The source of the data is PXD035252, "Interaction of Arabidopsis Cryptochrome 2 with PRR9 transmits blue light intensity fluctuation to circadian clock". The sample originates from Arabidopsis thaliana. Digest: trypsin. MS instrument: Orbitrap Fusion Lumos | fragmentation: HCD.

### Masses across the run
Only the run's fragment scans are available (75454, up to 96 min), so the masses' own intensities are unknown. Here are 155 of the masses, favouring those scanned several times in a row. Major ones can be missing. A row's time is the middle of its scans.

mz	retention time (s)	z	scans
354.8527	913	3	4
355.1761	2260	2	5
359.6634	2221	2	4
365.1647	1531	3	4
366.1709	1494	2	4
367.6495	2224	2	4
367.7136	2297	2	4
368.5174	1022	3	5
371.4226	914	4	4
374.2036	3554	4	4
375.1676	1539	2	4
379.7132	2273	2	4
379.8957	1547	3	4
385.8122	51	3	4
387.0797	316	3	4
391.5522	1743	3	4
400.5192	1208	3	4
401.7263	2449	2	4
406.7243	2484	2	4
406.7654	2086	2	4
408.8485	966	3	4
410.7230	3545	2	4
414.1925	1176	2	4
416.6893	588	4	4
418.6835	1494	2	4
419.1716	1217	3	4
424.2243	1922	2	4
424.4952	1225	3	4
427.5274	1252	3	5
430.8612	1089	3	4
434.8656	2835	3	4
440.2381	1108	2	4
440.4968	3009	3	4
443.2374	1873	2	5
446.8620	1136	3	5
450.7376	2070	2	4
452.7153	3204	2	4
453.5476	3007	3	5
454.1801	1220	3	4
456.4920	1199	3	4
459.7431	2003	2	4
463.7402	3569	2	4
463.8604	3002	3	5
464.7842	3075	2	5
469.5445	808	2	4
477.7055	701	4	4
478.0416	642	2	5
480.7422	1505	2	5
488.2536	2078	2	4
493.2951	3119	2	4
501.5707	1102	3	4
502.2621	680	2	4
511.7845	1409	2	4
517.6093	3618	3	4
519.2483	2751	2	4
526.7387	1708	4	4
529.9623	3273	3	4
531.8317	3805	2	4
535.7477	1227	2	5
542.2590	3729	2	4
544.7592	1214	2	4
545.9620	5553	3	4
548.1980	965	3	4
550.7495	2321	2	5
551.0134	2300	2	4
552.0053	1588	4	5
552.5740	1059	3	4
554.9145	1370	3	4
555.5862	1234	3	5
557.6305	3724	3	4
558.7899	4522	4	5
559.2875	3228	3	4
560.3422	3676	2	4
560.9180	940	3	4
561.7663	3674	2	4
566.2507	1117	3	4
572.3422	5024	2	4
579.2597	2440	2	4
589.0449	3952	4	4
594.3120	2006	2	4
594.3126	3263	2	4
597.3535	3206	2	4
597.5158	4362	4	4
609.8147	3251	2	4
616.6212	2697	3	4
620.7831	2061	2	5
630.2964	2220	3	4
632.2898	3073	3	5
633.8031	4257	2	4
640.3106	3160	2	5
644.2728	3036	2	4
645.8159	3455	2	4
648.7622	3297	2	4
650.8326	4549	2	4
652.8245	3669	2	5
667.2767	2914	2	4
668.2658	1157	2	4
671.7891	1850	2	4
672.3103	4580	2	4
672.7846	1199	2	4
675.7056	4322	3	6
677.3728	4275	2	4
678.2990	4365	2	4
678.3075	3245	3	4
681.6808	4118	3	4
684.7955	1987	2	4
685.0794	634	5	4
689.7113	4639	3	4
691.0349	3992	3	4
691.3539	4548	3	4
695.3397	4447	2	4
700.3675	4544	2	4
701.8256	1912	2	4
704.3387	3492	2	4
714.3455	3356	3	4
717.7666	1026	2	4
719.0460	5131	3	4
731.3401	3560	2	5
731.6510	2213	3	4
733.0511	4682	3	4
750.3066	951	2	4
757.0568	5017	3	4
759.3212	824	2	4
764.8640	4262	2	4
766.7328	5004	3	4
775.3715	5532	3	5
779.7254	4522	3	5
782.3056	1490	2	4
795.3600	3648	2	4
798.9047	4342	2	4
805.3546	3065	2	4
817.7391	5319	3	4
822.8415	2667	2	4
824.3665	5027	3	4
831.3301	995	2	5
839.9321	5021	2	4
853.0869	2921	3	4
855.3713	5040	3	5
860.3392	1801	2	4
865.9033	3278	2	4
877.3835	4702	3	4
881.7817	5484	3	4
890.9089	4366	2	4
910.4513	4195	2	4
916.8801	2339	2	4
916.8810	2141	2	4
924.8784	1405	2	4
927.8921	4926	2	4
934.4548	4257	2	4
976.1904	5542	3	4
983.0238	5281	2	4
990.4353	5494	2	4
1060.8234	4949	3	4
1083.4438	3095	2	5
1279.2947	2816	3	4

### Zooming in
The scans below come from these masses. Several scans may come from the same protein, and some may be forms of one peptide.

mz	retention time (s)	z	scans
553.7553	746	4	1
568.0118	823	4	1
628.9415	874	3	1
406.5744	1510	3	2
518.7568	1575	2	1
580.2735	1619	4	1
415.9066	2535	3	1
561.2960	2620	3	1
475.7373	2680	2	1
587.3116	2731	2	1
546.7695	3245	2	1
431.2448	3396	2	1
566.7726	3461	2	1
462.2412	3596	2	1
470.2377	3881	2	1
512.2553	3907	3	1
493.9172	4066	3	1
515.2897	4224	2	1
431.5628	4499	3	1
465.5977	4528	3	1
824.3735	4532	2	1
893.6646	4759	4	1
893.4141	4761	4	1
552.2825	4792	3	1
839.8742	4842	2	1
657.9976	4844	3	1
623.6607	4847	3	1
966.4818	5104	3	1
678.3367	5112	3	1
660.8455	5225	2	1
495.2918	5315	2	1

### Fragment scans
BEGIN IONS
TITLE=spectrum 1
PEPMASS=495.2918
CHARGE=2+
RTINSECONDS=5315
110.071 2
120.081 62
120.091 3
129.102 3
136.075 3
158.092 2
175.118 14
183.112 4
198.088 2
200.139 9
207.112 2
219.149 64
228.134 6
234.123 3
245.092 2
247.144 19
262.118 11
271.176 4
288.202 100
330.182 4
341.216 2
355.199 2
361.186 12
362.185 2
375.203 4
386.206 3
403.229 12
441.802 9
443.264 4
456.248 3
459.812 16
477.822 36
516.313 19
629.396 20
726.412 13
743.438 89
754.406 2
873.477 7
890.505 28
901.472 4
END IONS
What each peak is:
| m/z | ion |
|---|---|
| 120.08 | imm F |
| 158.09 | y1-17 |
| 175.12 | y1 |
| 200.14 | int. NL-28 |
| 219.15 | a2 |
| 228.13 | int. NL |
| 234.12 | int. FN-28 |
| 247.14 | b2 |
| 262.12 | int. FN |
| 271.18 | y2-17 |
| 288.20 | y2 |
| 341.22 | int. NLL |
| 361.19 | b3 |
| 375.20 | int. FNL |
| 386.21 | y3-17 |
| 403.23 | y3 |
| 516.31 | y4 |
| 629.40 | y5 |
| 726.41 | y6-17 |
| 743.44 | y6 |
| 873.48 | y7-17 |
| 890.51 | y7 |
Putative IDs:
* VFNLLDIR	almost certain
From: Protein FAR1-RELATED SEQUENCE 12 (FRS12, Q3E7I5) (or a close relative)

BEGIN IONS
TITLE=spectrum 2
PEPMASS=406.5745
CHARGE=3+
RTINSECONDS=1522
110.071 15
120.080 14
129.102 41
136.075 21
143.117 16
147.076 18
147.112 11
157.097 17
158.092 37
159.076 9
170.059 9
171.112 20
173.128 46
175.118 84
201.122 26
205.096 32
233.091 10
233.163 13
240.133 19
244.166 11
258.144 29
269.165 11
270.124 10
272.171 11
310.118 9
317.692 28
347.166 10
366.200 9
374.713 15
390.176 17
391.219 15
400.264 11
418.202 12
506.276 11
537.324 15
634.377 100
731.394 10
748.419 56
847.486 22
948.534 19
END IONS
What each peak is:
| m/z | ion |
|---|---|
| 110.07 | imm H |
| 129.10 | y1-18 |
| 143.12 | a2 |
| 147.11 | y1 |
| 157.10 | int. GV |
| 171.11 | b2 |
| 173.13 | int. VT-28 |
| 201.12 | int. VT |
| 240.13 | int. GVT-18 |
| 244.17 | y2 |
| 258.14 | int. GVT |
| 269.17 | y4^2+ |
| 317.69 | y5^2+ |
| 366.20 | y6-17^2+ |
| 374.71 | y6^2+ |
| 391.22 | int. PHR |
| 400.26 | y3 |
| 537.32 | y4 |
| 634.38 | y5 |
| 731.39 | y6-17 |
| 748.42 | y6 |
| 847.49 | y7 |
| 948.53 | y8 |
Putative IDs:
* LGVTVNPHRPK	almost certain
From: Protein FAR1-RELATED SEQUENCE 12 (FRS12, Q3E7I5)

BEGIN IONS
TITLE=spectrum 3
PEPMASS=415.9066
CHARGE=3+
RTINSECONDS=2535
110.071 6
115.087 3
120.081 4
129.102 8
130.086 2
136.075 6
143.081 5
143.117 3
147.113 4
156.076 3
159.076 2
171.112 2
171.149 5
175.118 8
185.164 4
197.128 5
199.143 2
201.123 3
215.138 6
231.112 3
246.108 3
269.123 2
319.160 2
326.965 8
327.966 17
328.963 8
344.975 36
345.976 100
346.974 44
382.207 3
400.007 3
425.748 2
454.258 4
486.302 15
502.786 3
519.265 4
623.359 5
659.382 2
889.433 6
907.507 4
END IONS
What each peak is:
| m/z | ion |
|---|---|
| 110.07 | imm H |
| 115.09 | a2 |
| 143.08 | b2 |
| 175.12 | y1 |
| 425.75 | y8^2+ |
| 454.26 | y9^2+ |
| 486.30 | y4 |
| 502.79 | y10^2+ |
| 623.36 | precursor^2+ |
| 907.51 | y9 |
Putative IDs:
* AAVPGGGLHPITR	almost certain
From: Exocyst complex component EXO70B1 (EXO70B1, Q9FGH9)

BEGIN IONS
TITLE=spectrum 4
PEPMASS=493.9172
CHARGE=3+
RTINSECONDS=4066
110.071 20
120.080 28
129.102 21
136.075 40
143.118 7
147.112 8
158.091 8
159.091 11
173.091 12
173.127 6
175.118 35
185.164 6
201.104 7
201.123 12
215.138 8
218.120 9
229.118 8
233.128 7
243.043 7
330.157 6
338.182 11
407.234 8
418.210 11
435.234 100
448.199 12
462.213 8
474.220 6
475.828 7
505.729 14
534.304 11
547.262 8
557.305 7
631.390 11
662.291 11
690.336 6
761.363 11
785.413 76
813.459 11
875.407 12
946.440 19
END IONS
What each peak is:
| m/z | ion |
|---|---|
| 110.07 | imm H |
| 120.08 | imm F |
| 136.08 | imm Y |
| 158.09 | y1-17 |
| 175.12 | y1 |
| 218.12 | y3^2+ |
| 338.18 | y2 |
| 418.21 | y3-17 |
| 435.23 | y3 |
| 448.20 | b3 |
| 534.30 | y4 |
| 547.26 | b4 |
| 662.29 | b5 |
| 761.36 | b6 |
| 875.41 | b7 |
| 946.44 | b8 |
Putative IDs:
* FYHVDVNAVPYR	almost certain
From: Thioredoxin-like 3-2, chloroplastic (WCRKC2, Q8VZT6)

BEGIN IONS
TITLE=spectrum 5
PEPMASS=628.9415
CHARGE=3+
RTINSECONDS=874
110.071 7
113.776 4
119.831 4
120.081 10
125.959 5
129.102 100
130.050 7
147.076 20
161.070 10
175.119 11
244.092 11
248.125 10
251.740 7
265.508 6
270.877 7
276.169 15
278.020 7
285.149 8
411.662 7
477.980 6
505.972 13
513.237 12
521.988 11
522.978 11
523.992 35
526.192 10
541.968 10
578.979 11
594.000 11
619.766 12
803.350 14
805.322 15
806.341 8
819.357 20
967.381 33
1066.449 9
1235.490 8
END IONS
What each peak is:
| m/z | ion |
|---|---|
| 110.07 | imm H |
| 120.08 | imm F |
| 130.05 | y1-17 |
| 147.08 | y1 |
| 244.09 | int. GGE |
| 248.13 | y2 |
| 276.17 | b2 |
| 513.24 | y4 |
| 805.32 | y16^2+ |
| 819.36 | b9 |
| 967.38 | y8 |
| 1066.45 | y9 |
| 1235.49 | y11-17 |
Putative IDs:
* FKGGGGEGEVSDDHHQTQ	highly likely
From: Protein FAR1-RELATED SEQUENCE 12 (FRS12, Q3E7I5)

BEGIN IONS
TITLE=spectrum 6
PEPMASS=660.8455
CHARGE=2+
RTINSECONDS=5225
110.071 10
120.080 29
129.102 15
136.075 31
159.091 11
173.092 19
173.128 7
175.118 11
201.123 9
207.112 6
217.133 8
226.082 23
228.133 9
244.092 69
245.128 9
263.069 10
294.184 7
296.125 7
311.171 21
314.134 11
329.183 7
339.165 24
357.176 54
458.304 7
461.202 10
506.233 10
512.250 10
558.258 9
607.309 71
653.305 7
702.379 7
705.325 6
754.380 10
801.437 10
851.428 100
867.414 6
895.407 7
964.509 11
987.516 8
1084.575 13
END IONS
What each peak is:
| m/z | ion |
|---|---|
| 120.08 | imm F |
| 129.10 | y1-18 |
| 217.13 | int. PF-28 |
| 226.08 | b2-18 |
| 228.13 | int. NL |
| 244.09 | b2 |
| 245.13 | int. PF |
| 294.18 | y2 |
| 296.13 | int. PSE-18 |
| 314.13 | int. PSE |
| 329.18 | a3 |
| 339.17 | b3-18 |
| 357.18 | b3 |
| 461.20 | int. FPSE |
| 558.26 | int. PFPSE |
| 607.31 | y5 |
| 705.33 | int. PFPSEF |
| 754.38 | y6 |
| 851.43 | y7 |
| 964.51 | y8 |
Putative IDs:
* ENLIPFPSEFK	almost certain
From: Protein FAR1-RELATED SEQUENCE 12 (FRS12, Q3E7I5)

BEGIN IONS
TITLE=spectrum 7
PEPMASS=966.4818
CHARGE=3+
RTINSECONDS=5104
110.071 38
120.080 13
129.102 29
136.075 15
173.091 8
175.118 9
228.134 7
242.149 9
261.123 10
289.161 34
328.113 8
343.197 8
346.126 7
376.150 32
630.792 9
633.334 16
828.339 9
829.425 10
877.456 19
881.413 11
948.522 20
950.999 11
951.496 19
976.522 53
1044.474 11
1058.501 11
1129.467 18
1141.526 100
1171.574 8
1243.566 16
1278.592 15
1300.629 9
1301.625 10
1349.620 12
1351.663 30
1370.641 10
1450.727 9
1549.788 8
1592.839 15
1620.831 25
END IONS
What each peak is:
| m/z | ion |
|---|---|
| 110.07 | imm H |
| 120.08 | imm F |
| 129.10 | y1-18 |
| 829.43 | y7 |
| 1058.50 | y9 |
| 1171.57 | y10 |
| 1300.63 | y11 |
| 1301.63 | y11 13C |
| 1370.64 | b14 |
Putative IDs:
* KIPDDGTGGLDSVDLIELNDFGNNHIK selected as M+1	about even
From: Protein FAR1-RELATED SEQUENCE 12 (FRS12, Q3E7I5), if the peptide is right

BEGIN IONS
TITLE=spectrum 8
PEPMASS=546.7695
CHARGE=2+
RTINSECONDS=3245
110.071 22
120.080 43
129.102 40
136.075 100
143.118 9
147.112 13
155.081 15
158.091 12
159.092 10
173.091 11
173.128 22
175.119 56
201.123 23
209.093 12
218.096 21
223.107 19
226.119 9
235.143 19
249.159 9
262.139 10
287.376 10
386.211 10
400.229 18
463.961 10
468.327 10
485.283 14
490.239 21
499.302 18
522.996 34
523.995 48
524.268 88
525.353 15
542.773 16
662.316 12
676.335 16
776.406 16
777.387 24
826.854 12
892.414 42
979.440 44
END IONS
What each peak is:
| m/z | ion |
|---|---|
| 158.09 | y1-17 |
| 159.09 | imm W |
| 173.13 | a2 |
| 175.12 | y1 |
| 201.12 | b2 |
| 490.24 | y3 |
| 676.34 | y5 |
| 777.39 | y6 |
| 892.41 | y7 |
| 979.44 | y8 |
Putative IDs:
* LSDTSVWER	almost certain
From: ATP-dependent DNA helicase At3g02060, chloroplastic (At3g02060, F4JFJ3)

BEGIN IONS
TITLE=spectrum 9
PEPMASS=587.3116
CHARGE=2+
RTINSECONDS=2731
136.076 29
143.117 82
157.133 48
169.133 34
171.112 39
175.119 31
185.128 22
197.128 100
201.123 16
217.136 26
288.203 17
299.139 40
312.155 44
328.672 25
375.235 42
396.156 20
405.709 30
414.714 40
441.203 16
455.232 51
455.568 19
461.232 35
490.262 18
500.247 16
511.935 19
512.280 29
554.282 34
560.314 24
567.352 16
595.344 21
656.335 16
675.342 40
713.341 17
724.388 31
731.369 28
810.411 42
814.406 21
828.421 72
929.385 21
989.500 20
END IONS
What each peak is:
| m/z | ion |
|---|---|
| 157.13 | a2 |
| 175.12 | y1 |
| 185.13 | b2 |
| 375.24 | y3 |
| 560.31 | y5 |
| 675.34 | y6 |
| 989.50 | y9 |
Putative IDs:
* ALNSIDGQISR	highly likely
From: Exocyst complex component EXO70B1 (EXO70B1, Q9FGH9)

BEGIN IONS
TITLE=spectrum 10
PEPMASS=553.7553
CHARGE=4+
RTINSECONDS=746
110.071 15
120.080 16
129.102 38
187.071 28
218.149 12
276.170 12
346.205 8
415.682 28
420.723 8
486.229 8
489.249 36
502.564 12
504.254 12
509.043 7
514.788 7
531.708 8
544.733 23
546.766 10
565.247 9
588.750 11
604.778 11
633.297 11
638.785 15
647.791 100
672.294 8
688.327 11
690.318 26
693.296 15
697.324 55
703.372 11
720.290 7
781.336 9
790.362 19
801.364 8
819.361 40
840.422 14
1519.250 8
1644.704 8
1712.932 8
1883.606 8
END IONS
Relative to scan 5, this peptide measures about 327.19 Da heavier. Shared peaks include scan 5's b2 and b9. Shifted by that mass: that scan's y4 to 840.42 (y7 here).
What each peak is:
| m/z | ion |
|---|---|
| 110.07 | imm H |
| 120.08 | imm F |
| 129.10 | y1-18 |
| 187.07 | int. GE |
| 218.15 | y2 |
| 276.17 | b2 |
| 346.21 | y3 |
| 420.72 | y7^2+ |
| 486.23 | int. QTQQ |
| 489.25 | y8^2+ |
| 504.25 | b6 |
| 546.77 | y9^2+ |
| 633.30 | b7 |
| 638.79 | y11-18^2+ |
| 647.79 | y11^2+ |
| 688.33 | y12-18^2+ |
| 690.32 | b8 |
| 697.32 | y12^2+ |
| 703.37 | y6 |
| 790.36 | y14^2+ |
| 819.36 | b9 |
| 840.42 | y7 |
Putative IDs:
* FKGGGGEGEVSDDHHQTQQAK	almost certain
From: Protein FAR1-RELATED SEQUENCE 12 (FRS12, Q3E7I5)

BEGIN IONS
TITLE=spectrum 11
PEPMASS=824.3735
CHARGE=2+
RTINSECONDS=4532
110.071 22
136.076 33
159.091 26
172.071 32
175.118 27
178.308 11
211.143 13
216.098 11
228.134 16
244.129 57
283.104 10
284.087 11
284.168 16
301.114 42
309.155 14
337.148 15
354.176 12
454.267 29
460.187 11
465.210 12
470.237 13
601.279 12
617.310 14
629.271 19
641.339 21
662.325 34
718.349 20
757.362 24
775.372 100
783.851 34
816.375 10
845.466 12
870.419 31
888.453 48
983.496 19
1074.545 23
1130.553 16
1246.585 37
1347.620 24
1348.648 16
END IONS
What each peak is:
| m/z | ion |
|---|---|
| 110.07 | imm H |
| 159.09 | imm W |
| 172.07 | b2 |
| 283.10 | b3-18 |
| 284.09 | b3-17 |
| 284.17 | y2 |
| 301.11 | b3 |
| 470.24 | y4 |
| 617.31 | y5 |
| 718.35 | y6 |
| 757.36 | y7-18 |
| 775.37 | y7 |
| 888.45 | y8 |
| 1074.55 | y9 |
| 1246.59 | y11 |
| 1347.62 | y12 |
Putative IDs:
* NGETGDWIGTFEGHK	almost certain
From: Serine-threonine kinase receptor-associated protein (At1g52730, Q9SSS7)

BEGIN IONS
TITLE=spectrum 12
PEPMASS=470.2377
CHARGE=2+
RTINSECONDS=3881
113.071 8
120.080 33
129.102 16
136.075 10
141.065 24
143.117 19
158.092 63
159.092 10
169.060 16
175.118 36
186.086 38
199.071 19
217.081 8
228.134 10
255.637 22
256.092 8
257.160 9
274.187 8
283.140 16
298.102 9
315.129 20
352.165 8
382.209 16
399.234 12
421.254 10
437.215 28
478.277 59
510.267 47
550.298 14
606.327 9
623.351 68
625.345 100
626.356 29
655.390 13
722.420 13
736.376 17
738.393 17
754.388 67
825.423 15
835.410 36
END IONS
What each peak is:
| m/z | ion |
|---|---|
| 120.08 | imm F |
| 158.09 | a2 |
| 169.06 | b2-17 |
| 175.12 | y1 |
| 186.09 | b2 |
| 257.16 | y2-17 |
| 274.19 | y2 |
| 298.10 | b3-17 |
| 315.13 | b3 |
| 352.17 | int. FGF |
| 421.25 | y3 |
| 478.28 | y4 |
| 625.35 | y5 |
| 736.38 | y6-18 |
| 754.39 | y6 |
| 825.42 | y7 |
Putative IDs:
* NAEFGFVR	almost certain
From: Protein FAR1-RELATED SEQUENCE 12 (FRS12, Q3E7I5) (or a close relative)

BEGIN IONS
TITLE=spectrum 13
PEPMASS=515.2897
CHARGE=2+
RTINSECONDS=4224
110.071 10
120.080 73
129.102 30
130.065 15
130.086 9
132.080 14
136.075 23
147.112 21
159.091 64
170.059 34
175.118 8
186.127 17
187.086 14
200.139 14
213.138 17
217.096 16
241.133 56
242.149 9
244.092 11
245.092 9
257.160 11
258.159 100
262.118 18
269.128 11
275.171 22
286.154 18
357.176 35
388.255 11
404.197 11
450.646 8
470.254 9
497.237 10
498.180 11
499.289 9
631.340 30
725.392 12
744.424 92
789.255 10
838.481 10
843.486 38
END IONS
What each peak is:
| m/z | ion |
|---|---|
| 129.10 | y1-18 |
| 130.09 | y1-17 |
| 147.11 | y1 |
| 159.09 | imm W |
| 242.15 | int. QI |
| 244.09 | int. DQ |
| 257.16 | y2-18 |
| 258.16 | a2 |
| 275.17 | y2 |
| 286.15 | b2 |
| 357.18 | int. LDQ |
| 388.26 | y3 |
| 499.29 | y4-17 |
| 631.34 | y5 |
| 744.42 | y6 |
| 843.49 | y7 |
Putative IDs:
* WVLDQIQK	almost certain
From: Protein FAR1-RELATED SEQUENCE 12 (FRS12, Q3E7I5) (or a close relative)

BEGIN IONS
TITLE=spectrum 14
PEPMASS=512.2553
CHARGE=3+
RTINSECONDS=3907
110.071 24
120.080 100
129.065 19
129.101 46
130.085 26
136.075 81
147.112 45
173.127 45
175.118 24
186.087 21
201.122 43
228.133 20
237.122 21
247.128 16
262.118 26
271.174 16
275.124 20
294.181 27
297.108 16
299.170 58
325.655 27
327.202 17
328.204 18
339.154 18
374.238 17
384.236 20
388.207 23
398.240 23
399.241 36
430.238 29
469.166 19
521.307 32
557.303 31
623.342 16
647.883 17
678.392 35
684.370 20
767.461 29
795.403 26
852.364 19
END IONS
What each peak is:
| m/z | ion |
|---|---|
| 110.07 | imm H |
| 120.08 | imm F |
| 129.10 | y1-18 |
| 130.09 | y1-17 |
| 136.08 | imm Y |
| 147.11 | y1 |
| 325.66 | b5^2+ |
| 374.24 | y3 |
| 388.21 | b3 |
| 521.31 | y4 |
| 684.37 | y5 |
Putative IDs:
* LHHFDSNYFNIK	almost certain
From: a variant or close relative of Eukaryotic translation initiation factor 3 subunit I (TIF3I1, Q38884)

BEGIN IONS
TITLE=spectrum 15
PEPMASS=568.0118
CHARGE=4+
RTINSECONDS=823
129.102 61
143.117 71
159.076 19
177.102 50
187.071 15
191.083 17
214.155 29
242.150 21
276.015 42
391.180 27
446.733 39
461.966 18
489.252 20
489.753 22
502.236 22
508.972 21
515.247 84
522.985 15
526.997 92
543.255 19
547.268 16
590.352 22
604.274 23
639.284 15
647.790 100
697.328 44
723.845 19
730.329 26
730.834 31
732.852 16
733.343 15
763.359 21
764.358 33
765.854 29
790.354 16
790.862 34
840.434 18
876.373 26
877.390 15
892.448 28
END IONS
What each peak is:
| m/z | ion |
|---|---|
| 129.10 | y1-18 |
| 177.10 | a1 |
| 489.25 | y8^2+ |
| 489.75 | y8^2+ 13C |
| 604.27 | y10^2+ |
| 639.28 | y11-17^2+ |
| 647.79 | y11^2+ |
| 697.33 | y12^2+ |
| 730.33 | b8-17 |
| 790.35 | y14^2+ |
| 840.43 | y7 |
| 876.37 | b9 |
Putative IDs:
* (cam)-FKGGGGEGEVSDDHHQTQQAK	less likely
* FKGGGGE(cam)GEVSDDHHQTQQAK	less likely
From: Protein FAR1-RELATED SEQUENCE 12 (FRS12, Q3E7I5), if the peptide is right

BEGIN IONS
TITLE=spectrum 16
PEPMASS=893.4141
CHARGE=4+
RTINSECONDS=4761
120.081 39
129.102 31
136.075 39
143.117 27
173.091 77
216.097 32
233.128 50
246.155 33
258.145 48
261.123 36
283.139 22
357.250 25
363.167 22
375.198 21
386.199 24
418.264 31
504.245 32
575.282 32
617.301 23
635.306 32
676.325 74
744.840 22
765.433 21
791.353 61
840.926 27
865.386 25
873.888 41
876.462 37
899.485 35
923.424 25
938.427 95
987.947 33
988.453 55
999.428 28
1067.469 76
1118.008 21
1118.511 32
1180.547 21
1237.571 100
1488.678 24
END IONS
What each peak is:
| m/z | ion |
|---|---|
| 120.08 | imm F |
| 136.08 | imm Y |
| 173.09 | int. TA |
| 233.13 | int. PY-28 |
| 246.16 | y2 |
| 258.15 | int. GIS |
| 261.12 | int. PY |
| 375.20 | y3 |
| 504.25 | y4 |
| 575.28 | y5 |
| 676.33 | y6 |
| 744.84 | b13^2+ |
| 791.35 | y7 |
| 865.39 | b17-17^2+ |
| 873.89 | b17^2+ |
| 899.49 | b8 |
| 923.42 | b18^2+ |
| 938.43 | y8 |
| 987.95 | b19^2+ |
| 988.45 | b19^2+ 13C |
| 1067.47 | y9 |
| 1118.01 | b21^2+ |
| 1118.51 | b21^2+ 13C |
| 1180.55 | y10 |
| 1237.57 | y11 |
| 1488.68 | b13 |
Putative IDs:
* ILHHNNGISEDEEGGSGVEPYVGLEFDTAEEAR	almost certain
From: Protein FAR1-RELATED SEQUENCE 12 (FRS12, Q3E7I5)

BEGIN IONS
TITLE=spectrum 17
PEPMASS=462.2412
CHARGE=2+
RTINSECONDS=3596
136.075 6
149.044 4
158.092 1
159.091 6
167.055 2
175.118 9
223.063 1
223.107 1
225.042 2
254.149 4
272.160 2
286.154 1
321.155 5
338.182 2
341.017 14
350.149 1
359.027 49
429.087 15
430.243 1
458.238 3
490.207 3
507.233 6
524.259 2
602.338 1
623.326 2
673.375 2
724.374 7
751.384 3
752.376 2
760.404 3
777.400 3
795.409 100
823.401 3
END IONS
What each peak is:
| m/z | ion |
|---|---|
| 136.08 | imm Y |
| 158.09 | y1-17 |
| 159.09 | imm W |
| 175.12 | y1 |
| 223.11 | a2 |
| 490.21 | b4-18 |
| 602.34 | y4 |
| 673.38 | y5 |
| 760.40 | y6 |
Putative IDs:
* YSAWQIR	highly likely
From: Protein FAR1-RELATED SEQUENCE 12 (FRS12, Q3E7I5)

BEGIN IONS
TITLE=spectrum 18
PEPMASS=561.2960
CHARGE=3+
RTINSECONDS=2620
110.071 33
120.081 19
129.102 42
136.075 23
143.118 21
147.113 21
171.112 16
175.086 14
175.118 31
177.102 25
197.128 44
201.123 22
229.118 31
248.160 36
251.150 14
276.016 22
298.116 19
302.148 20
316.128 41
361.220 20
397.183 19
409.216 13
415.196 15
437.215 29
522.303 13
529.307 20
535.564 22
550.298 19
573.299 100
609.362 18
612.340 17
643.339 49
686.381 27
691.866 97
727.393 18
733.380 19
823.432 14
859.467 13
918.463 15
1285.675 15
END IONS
What each peak is:
| m/z | ion |
|---|---|
| 175.12 | y1 |
| 201.12 | a2 |
| 229.12 | b2 |
| 529.31 | y5 |
| 643.34 | y12^2+ |
| 691.87 | y13^2+ |
| 727.39 | y14^2+ |
| 859.47 | y8 |
| 1285.68 | y12 |
Putative IDs:
* LDAPPTEVDKSPGSIR	highly likely
From: Serine-threonine kinase receptor-associated protein (At1g52730, Q9SSS7)

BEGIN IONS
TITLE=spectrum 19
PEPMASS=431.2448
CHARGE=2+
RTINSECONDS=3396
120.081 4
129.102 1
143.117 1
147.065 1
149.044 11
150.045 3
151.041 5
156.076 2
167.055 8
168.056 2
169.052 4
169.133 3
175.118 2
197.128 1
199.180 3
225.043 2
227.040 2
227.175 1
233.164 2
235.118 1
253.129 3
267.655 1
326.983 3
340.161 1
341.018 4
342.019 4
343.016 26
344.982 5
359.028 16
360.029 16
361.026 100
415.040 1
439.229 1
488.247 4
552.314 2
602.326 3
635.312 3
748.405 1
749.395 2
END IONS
What each peak is:
| m/z | ion |
|---|---|
| 120.08 | imm F |
| 175.12 | y1 |
| 199.18 | a2 |
| 227.18 | b2 |
| 488.25 | y4 |
| 635.31 | y5 |
Putative IDs:
* ILFPSER	more likely than not
From: Exocyst complex component EXO70B1 (EXO70B1, Q9FGH9), if the peptide is right

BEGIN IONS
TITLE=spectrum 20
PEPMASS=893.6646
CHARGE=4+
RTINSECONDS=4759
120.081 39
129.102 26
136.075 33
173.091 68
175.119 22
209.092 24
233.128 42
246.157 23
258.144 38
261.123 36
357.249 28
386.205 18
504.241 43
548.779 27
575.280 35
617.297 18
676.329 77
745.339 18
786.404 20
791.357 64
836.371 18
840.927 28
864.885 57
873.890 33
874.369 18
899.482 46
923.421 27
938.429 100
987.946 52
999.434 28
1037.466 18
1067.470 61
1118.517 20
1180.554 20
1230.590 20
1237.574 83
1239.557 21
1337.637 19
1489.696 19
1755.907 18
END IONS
What each peak is:
| m/z | ion |
|---|---|
| 120.08 | imm F |
| 136.08 | imm Y |
| 173.09 | int. TA |
| 175.12 | y1 |
| 233.13 | int. PY-28 |
| 246.16 | y2 |
| 258.14 | int. GIS |
| 261.12 | int. PY |
| 504.24 | y4 |
| 575.28 | y5 |
| 676.33 | y6 |
| 786.40 | b7 |
| 791.36 | y7 |
| 836.37 | b16-18^2+ |
| 864.89 | b17-18^2+ |
| 873.89 | b17^2+ |
| 899.48 | b8 |
| 923.42 | b18^2+ |
| 938.43 | y8 |
| 987.95 | b19^2+ |
| 1067.47 | y9 |
| 1180.55 | y10 |
| 1230.59 | b11 |
| 1237.57 | y11 |
| 1489.70 | b28-18^2+ |
Putative IDs:
* ILHHNNGISEDEEGGSGVEPYVGLEFDTAEEAR selected as M+1	almost certain
From: Protein FAR1-RELATED SEQUENCE 12 (FRS12, Q3E7I5)

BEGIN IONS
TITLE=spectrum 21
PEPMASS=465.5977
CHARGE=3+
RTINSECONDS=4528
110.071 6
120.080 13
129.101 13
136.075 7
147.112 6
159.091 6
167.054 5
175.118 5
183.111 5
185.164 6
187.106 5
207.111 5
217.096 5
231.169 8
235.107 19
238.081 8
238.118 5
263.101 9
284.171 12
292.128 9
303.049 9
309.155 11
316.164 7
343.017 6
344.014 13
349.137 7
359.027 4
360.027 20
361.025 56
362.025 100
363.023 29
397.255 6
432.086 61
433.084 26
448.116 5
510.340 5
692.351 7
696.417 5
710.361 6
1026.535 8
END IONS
What each peak is:
| m/z | ion |
|---|---|
| 110.07 | imm H |
| 129.10 | y1-18 |
| 147.11 | y1 |
| 159.09 | imm W |
| 284.17 | y2 |
| 397.26 | y3 |
| 510.34 | y4 |
| 696.42 | y5 |
| 1026.54 | y8 |
Putative IDs:
* IGVVDSQWIIHK	highly likely
From: Trimethylguanosine synthase (DUF707) (At2g28310, Q56Y17)

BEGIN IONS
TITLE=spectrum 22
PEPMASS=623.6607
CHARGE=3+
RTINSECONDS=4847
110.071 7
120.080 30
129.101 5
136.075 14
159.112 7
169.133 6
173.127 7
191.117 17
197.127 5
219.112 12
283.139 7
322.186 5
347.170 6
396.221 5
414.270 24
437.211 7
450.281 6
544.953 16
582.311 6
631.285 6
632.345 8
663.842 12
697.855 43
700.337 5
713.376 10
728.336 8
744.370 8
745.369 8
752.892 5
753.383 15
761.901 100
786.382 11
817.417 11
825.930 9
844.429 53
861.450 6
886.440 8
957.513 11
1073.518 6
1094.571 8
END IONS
What each peak is:
| m/z | ion |
|---|---|
| 120.08 | imm F |
| 129.10 | y1-18 |
| 136.08 | imm Y |
| 169.13 | int. PV-28 |
| 191.12 | a2 |
| 197.13 | int. PV |
| 219.11 | b2 |
| 347.17 | b3 |
| 396.22 | int. AQPV |
| 450.28 | y3 |
| 582.31 | y9^2+ |
| 663.84 | y10^2+ |
| 713.38 | y11^2+ |
| 752.89 | y12-18^2+ |
| 753.38 | y12-17^2+ |
| 761.90 | y12^2+ |
| 817.42 | y13-17^2+ |
| 825.93 | y13^2+ |
| 861.45 | y14^2+ |
Putative IDs:
* FAQPVYEAIRDEFRK	almost certain
From: Aspartyl protease AED3 (AED3, O04496)
Likely co-fragmented peptide: VSLYQDAHIPDNFVPR (3+, m/z 624.32): y5 632.35, y7 844.43, y8 957.51, y9 1094.57

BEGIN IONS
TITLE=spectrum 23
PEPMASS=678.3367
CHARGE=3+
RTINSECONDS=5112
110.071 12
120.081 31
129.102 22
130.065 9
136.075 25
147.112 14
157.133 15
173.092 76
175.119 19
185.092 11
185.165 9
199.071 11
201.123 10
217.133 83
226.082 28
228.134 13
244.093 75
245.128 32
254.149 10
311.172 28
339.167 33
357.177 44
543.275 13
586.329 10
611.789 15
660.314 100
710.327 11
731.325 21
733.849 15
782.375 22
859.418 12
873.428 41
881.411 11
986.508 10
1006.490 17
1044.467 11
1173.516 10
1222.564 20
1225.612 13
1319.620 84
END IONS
Relative to scan 6, this peptide measures about 712.31 Da heavier. The peaks in common include that scan's b2 and b3. Shifted by that mass: that scan's y2 to 1006.49 (y7 here), y5 to 1319.62 (y10 here).
What each peak is:
| m/z | ion |
|---|---|
| 120.08 | imm F |
| 129.10 | y1-18 |
| 136.08 | imm Y |
| 147.11 | y1 |
| 185.09 | int. PS |
| 217.13 | int. PF-28 |
| 226.08 | b2-18 |
| 228.13 | int. NL |
| 244.09 | b2 |
| 245.13 | int. PF |
| 339.17 | b3-18 |
| 357.18 | b3 |
| 611.79 | y9^2+ |
| 660.31 | y10^2+ |
| 731.33 | y5 |
| 733.85 | y11^2+ |
| 782.38 | y12^2+ |
| 859.42 | y6 |
| 1006.49 | y7 |
| 1222.56 | y9 |
| 1319.62 | y10 |
Putative IDs:
* ENLIPFPSEFKYEYEK	almost certain
From: Protein FAR1-RELATED SEQUENCE 12 (FRS12, Q3E7I5)

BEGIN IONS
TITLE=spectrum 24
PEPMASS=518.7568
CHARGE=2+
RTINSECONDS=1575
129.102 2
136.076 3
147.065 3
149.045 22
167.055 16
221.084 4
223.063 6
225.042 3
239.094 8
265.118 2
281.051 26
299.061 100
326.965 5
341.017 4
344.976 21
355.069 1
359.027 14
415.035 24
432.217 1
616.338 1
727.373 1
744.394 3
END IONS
What each peak is:
| m/z | ion |
|---|---|
| 136.08 | imm Y |
| 265.12 | a2 |
| 432.22 | y3 |
| 616.34 | y5 |
| 727.37 | y6-17 |
| 744.39 | y6 |
Putative IDs:
* YEQALEQR	highly likely
From: Protein FAR1-RELATED SEQUENCE 12 (FRS12, Q3E7I5)

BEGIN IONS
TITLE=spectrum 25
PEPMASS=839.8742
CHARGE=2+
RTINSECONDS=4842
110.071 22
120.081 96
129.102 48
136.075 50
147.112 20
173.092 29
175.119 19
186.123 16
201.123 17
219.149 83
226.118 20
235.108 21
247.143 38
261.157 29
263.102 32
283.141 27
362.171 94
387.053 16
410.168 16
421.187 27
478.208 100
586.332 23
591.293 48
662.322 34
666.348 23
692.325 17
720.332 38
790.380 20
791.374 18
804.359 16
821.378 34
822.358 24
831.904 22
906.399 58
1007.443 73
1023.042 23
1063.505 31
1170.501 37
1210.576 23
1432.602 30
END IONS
What each peak is:
| m/z | ion |
|---|---|
| 120.08 | imm F |
| 129.10 | y1-18 |
| 136.08 | imm Y |
| 147.11 | y1 |
| 219.15 | a2 |
| 235.11 | int. FD-28 |
| 247.14 | b2 |
| 261.16 | y2 |
| 263.10 | int. FD |
| 362.17 | b3 |
| 410.17 | int. FDF |
| 421.19 | y3 |
| 478.21 | y4 |
| 591.29 | y5 |
| 720.33 | y6 |
| 906.40 | y8 |
| 1007.44 | y9 |
| 1170.50 | y10 |
| 1432.60 | y12 |
Putative IDs:
* VFDFYTGEEIGC(cam)NK	almost certain
From: Serine-threonine kinase receptor-associated protein (At1g52730, Q9SSS7)

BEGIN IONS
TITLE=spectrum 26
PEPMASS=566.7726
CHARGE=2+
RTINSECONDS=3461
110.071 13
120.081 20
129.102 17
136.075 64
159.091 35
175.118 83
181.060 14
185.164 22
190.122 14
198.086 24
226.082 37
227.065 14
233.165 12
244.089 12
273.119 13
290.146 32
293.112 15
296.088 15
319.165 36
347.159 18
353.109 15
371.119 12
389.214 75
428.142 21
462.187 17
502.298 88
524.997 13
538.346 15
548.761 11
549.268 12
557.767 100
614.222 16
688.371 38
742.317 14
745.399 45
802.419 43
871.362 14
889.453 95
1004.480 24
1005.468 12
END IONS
What each peak is:
| m/z | ion |
|---|---|
| 159.09 | imm W |
| 175.12 | y1 |
| 226.08 | b2-18 |
| 227.07 | b2-17 |
| 273.12 | y2-17 |
| 290.15 | y2 |
| 371.12 | b4-17 |
| 389.21 | y3 |
| 428.14 | b5-17 |
| 502.30 | y4 |
| 557.77 | precursor-18^2+ |
| 614.22 | b6-17 |
| 688.37 | y5 |
| 745.40 | y6 |
| 802.42 | y7 |
| 889.45 | y8 |
| 1004.48 | y9 |
Putative IDs:
* QDSGGWIVDR	almost certain
From: Protein FAR1-RELATED SEQUENCE 12 (FRS12, Q3E7I5) (or a close relative)

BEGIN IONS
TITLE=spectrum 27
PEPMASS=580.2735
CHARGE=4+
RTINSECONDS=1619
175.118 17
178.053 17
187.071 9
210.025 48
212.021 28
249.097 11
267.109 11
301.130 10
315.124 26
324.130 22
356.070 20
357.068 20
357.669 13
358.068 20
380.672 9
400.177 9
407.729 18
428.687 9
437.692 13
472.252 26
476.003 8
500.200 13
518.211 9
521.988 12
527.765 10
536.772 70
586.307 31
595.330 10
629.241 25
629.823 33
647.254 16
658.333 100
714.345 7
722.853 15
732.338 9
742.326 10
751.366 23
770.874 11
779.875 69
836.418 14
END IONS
What each peak is:
| m/z | ion |
|---|---|
| 175.12 | y1 |
| 187.07 | int. GE |
| 249.10 | b2-18 |
| 267.11 | b2 |
| 315.12 | b5-18^2+ |
| 324.13 | b5^2+ |
| 380.67 | b6^2+ |
| 400.18 | b7-18^2+ |
| 407.73 | y7^2+ |
| 428.69 | b8-18^2+ |
| 437.69 | b8^2+ |
| 472.25 | y8^2+ |
| 500.20 | b4-18 |
| 518.21 | b4 |
| 527.77 | y9-18^2+ |
| 536.77 | y9^2+ |
| 586.31 | y10^2+ |
| 595.33 | y5-17 |
| 629.24 | b5-18 |
| 629.82 | y11^2+ |
| 647.25 | b5 |
| 658.33 | y12^2+ |
| 714.35 | y13-17^2+ |
| 722.85 | y13^2+ |
| 742.33 | b6-18 |
| 751.37 | y14^2+ |
| 770.87 | y15-18^2+ |
| 779.88 | y15^2+ |
| 836.42 | y16^2+ |
Putative IDs:
* EHNHELGGEGSVEETTPRPSR	almost certain
From: Protein FAR1-RELATED SEQUENCE 12 (FRS12, Q3E7I5)

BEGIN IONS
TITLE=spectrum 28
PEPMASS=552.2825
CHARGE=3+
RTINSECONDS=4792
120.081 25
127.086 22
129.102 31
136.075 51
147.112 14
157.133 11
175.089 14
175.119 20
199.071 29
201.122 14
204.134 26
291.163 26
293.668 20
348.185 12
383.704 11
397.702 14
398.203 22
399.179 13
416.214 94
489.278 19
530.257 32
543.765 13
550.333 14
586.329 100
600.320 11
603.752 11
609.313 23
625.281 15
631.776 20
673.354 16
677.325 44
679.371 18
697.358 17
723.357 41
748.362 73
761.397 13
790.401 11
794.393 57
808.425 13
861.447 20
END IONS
What each peak is:
| m/z | ion |
|---|---|
| 120.08 | imm F |
| 129.10 | y1-18 |
| 147.11 | y1 |
| 204.13 | y2 |
| 397.70 | b8^2+ |
| 398.20 | y4-18 |
| 399.18 | b4 |
| 416.21 | y4 |
| 530.26 | y5 |
| 609.31 | b6 |
| 677.33 | y6 |
| 723.36 | b7 |
| 748.36 | y7 |
| 790.40 | y15-18^2+ |
| 794.39 | b8 |
| 861.45 | y8 |
Putative IDs:
* GHFGPINALAFNPDGK	almost certain
From: Eukaryotic translation initiation factor 3 subunit I (TIF3I1, Q38884)

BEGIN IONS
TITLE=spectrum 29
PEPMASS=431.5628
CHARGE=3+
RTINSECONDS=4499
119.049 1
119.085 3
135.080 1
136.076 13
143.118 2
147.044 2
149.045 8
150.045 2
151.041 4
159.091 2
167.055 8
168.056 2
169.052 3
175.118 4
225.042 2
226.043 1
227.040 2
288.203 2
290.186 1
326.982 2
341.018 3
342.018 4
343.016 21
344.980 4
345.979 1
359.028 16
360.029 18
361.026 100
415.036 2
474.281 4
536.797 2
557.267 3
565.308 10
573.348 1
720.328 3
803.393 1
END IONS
What each peak is:
| m/z | ion |
|---|---|
| 136.08 | imm Y |
| 159.09 | imm W |
| 175.12 | y1 |
| 288.20 | y2 |
| 474.28 | y3 |
| 536.80 | y8^2+ |
| 565.31 | y9^2+ |
| 573.35 | y4 |
| 720.33 | b6 |
Putative IDs:
* YGLRDDVWLR	almost certain
From: Protein FAR1-RELATED SEQUENCE 12 (FRS12, Q3E7I5)

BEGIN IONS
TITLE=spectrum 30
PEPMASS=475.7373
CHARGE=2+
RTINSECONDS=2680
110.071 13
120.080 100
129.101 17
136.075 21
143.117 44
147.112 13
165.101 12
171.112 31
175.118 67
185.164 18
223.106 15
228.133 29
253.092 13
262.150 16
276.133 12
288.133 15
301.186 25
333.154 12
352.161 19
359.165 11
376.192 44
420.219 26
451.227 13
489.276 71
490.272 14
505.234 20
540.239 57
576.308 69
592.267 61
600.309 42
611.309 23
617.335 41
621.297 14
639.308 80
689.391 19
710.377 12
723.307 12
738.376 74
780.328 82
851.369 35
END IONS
What each peak is:
| m/z | ion |
|---|---|
| 120.08 | imm F |
| 175.12 | y1 |
| 262.15 | y2 |
| 333.15 | int. GFQ |
| 359.17 | y3-17 |
| 376.19 | y3 |
| 489.28 | y4 |
| 600.31 | y5-17 |
| 617.34 | y5 |
Putative IDs:
* EGFQLNSR	almost certain
From: Protein FAR1-RELATED SEQUENCE 12 (FRS12, Q3E7I5) (or a close relative)

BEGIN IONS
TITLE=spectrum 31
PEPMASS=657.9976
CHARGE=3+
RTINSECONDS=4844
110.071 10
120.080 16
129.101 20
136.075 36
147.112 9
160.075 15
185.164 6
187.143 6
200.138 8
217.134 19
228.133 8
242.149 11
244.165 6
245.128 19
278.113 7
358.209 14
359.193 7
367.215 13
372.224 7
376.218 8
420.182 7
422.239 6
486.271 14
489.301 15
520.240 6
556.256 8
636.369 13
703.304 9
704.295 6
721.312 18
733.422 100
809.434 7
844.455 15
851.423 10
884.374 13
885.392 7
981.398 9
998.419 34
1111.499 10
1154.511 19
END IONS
What each peak is:
| m/z | ion |
|---|---|
| 120.08 | imm F |
| 129.10 | y1-18 |
| 136.08 | imm Y |
| 147.11 | y1 |
| 200.14 | int. NL-28 |
| 217.13 | int. PF-28 |
| 228.13 | int. NL |
| 242.15 | int. LQ |
| 245.13 | int. PF |
| 278.11 | int. YN |
| 358.21 | y3-18 |
| 359.19 | y3-17 |
| 367.22 | y6^2+ |
| 376.22 | y3 |
| 422.24 | y7-18^2+ |
| 486.27 | int. LQPF |
| 489.30 | y4 |
| 520.24 | b4 |
| 556.26 | b9^2+ |
| 636.37 | y5 |
| 703.30 | b6-18 |
| 721.31 | b6 |
| 733.42 | y6 |
| 844.46 | y7-17 |
| 884.37 | b7 |
| 981.40 | b8-17 |
| 998.42 | b8 |
| 1111.50 | b9 |
Putative IDs:
* KEDFNSYNLQPFLQTK	almost certain
From: Protein FAR1-RELATED SEQUENCE 12 (FRS12, Q3E7I5) (or a close relative)

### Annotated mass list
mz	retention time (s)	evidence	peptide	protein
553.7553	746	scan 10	FKGGGGEGEVSDDHHQTQQAK	FRS12
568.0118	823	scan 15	(cam)-FKGGGGEGEVSDDHHQTQQAK (only a guess)	FRS12, if the peptide is right
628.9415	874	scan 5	FKGGGGEGEVSDDHHQTQ	FRS12
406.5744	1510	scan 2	LGVTVNPHRPK	FRS12
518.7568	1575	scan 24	YEQALEQR	FRS12
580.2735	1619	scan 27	EHNHELGGEGSVEETTPRPSR	FRS12
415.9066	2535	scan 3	AAVPGGGLHPITR	EXO70B1
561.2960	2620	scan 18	LDAPPTEVDKSPGSIR	Serine-threonine kinase receptor-associated protein (Q9SSS7)
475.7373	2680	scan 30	EGFQLNSR	FRS12 (or a close relative)
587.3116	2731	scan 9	ALNSIDGQISR	EXO70B1
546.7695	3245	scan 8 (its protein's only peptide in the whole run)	LSDTSVWER	At3g02060 (rests on one peptide)
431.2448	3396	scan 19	ILFPSER (uncertain)	EXO70B1, if the peptide is right
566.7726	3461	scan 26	QDSGGWIVDR	FRS12 (or a close relative)
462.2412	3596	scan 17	YSAWQIR	FRS12
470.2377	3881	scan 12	NAEFGFVR	FRS12 (or a close relative)
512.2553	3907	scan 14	LHHFDSNYFNIK	a variant or close relative of TIF3I1
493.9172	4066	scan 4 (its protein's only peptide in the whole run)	FYHVDVNAVPYR	WCRKC2 (rests on one peptide)
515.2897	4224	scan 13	WVLDQIQK	FRS12 (or a close relative)
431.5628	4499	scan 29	YGLRDDVWLR	FRS12
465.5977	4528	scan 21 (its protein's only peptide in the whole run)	IGVVDSQWIIHK	Trimethylguanosine synthase (DUF707) (Q56Y17) (rests on one peptide)
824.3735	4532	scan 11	NGETGDWIGTFEGHK	Serine-threonine kinase receptor-associated protein (Q9SSS7)
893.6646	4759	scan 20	ILHHNNGISEDEEGGSGVEPYVGLEFDTAEEAR selected as M+1	FRS12
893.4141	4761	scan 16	ILHHNNGISEDEEGGSGVEPYVGLEFDTAEEAR	FRS12
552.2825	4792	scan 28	GHFGPINALAFNPDGK	TIF3I1
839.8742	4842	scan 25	VFDFYTGEEIGC(cam)NK	Serine-threonine kinase receptor-associated protein (Q9SSS7)
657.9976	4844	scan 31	KEDFNSYNLQPFLQTK	FRS12 (or a close relative)
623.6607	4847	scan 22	FAQPVYEAIRDEFRK	AED3
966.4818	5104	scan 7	KIPDDGTGGLDSVDLIELNDFGNNHIK selected as M+1 (uncertain)	FRS12, if the peptide is right
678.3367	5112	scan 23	ENLIPFPSEFKYEYEK	FRS12
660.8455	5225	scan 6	ENLIPFPSEFK	FRS12
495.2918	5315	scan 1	VFNLLDIR	FRS12 (or a close relative)

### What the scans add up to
- Scans 1, 2, 5, 6, 10, 12, 13, 16, 17, 20, 23, 24, 26, 27, 29, 30 and 31: 16 peptides of Protein FAR1-RELATED SEQUENCE 12 (FRS12, Q3E7I5). These scans cover residues 24-56, 94-101, 118-146, 153-163, 184-204, 281-290, 485-491, 496-511, 533-542, 591-598, 604-619, 705-712 and 726-733 of its 788 residues. 6 of the peptides could also come from a close relative. Scans 7 and 15 may belong here too.
- Scans 3 and 9: 2 peptides of Exocyst complex component EXO70B1 (EXO70B1, Q9FGH9). These scans cover residues 64-74 and 391-403 of its 624 residues. Scan 19 may belong here too.
- Scans 11, 18 and 25: 3 peptides of Serine-threonine kinase receptor-associated protein (At1g52730, Q9SSS7). These scans cover residues 47-61, 134-149 and 254-267 of its 343 residues.
- Scans 14 and 28: 2 peptides of Eukaryotic translation initiation factor 3 subunit I (TIF3I1, Q38884) or of its close relatives.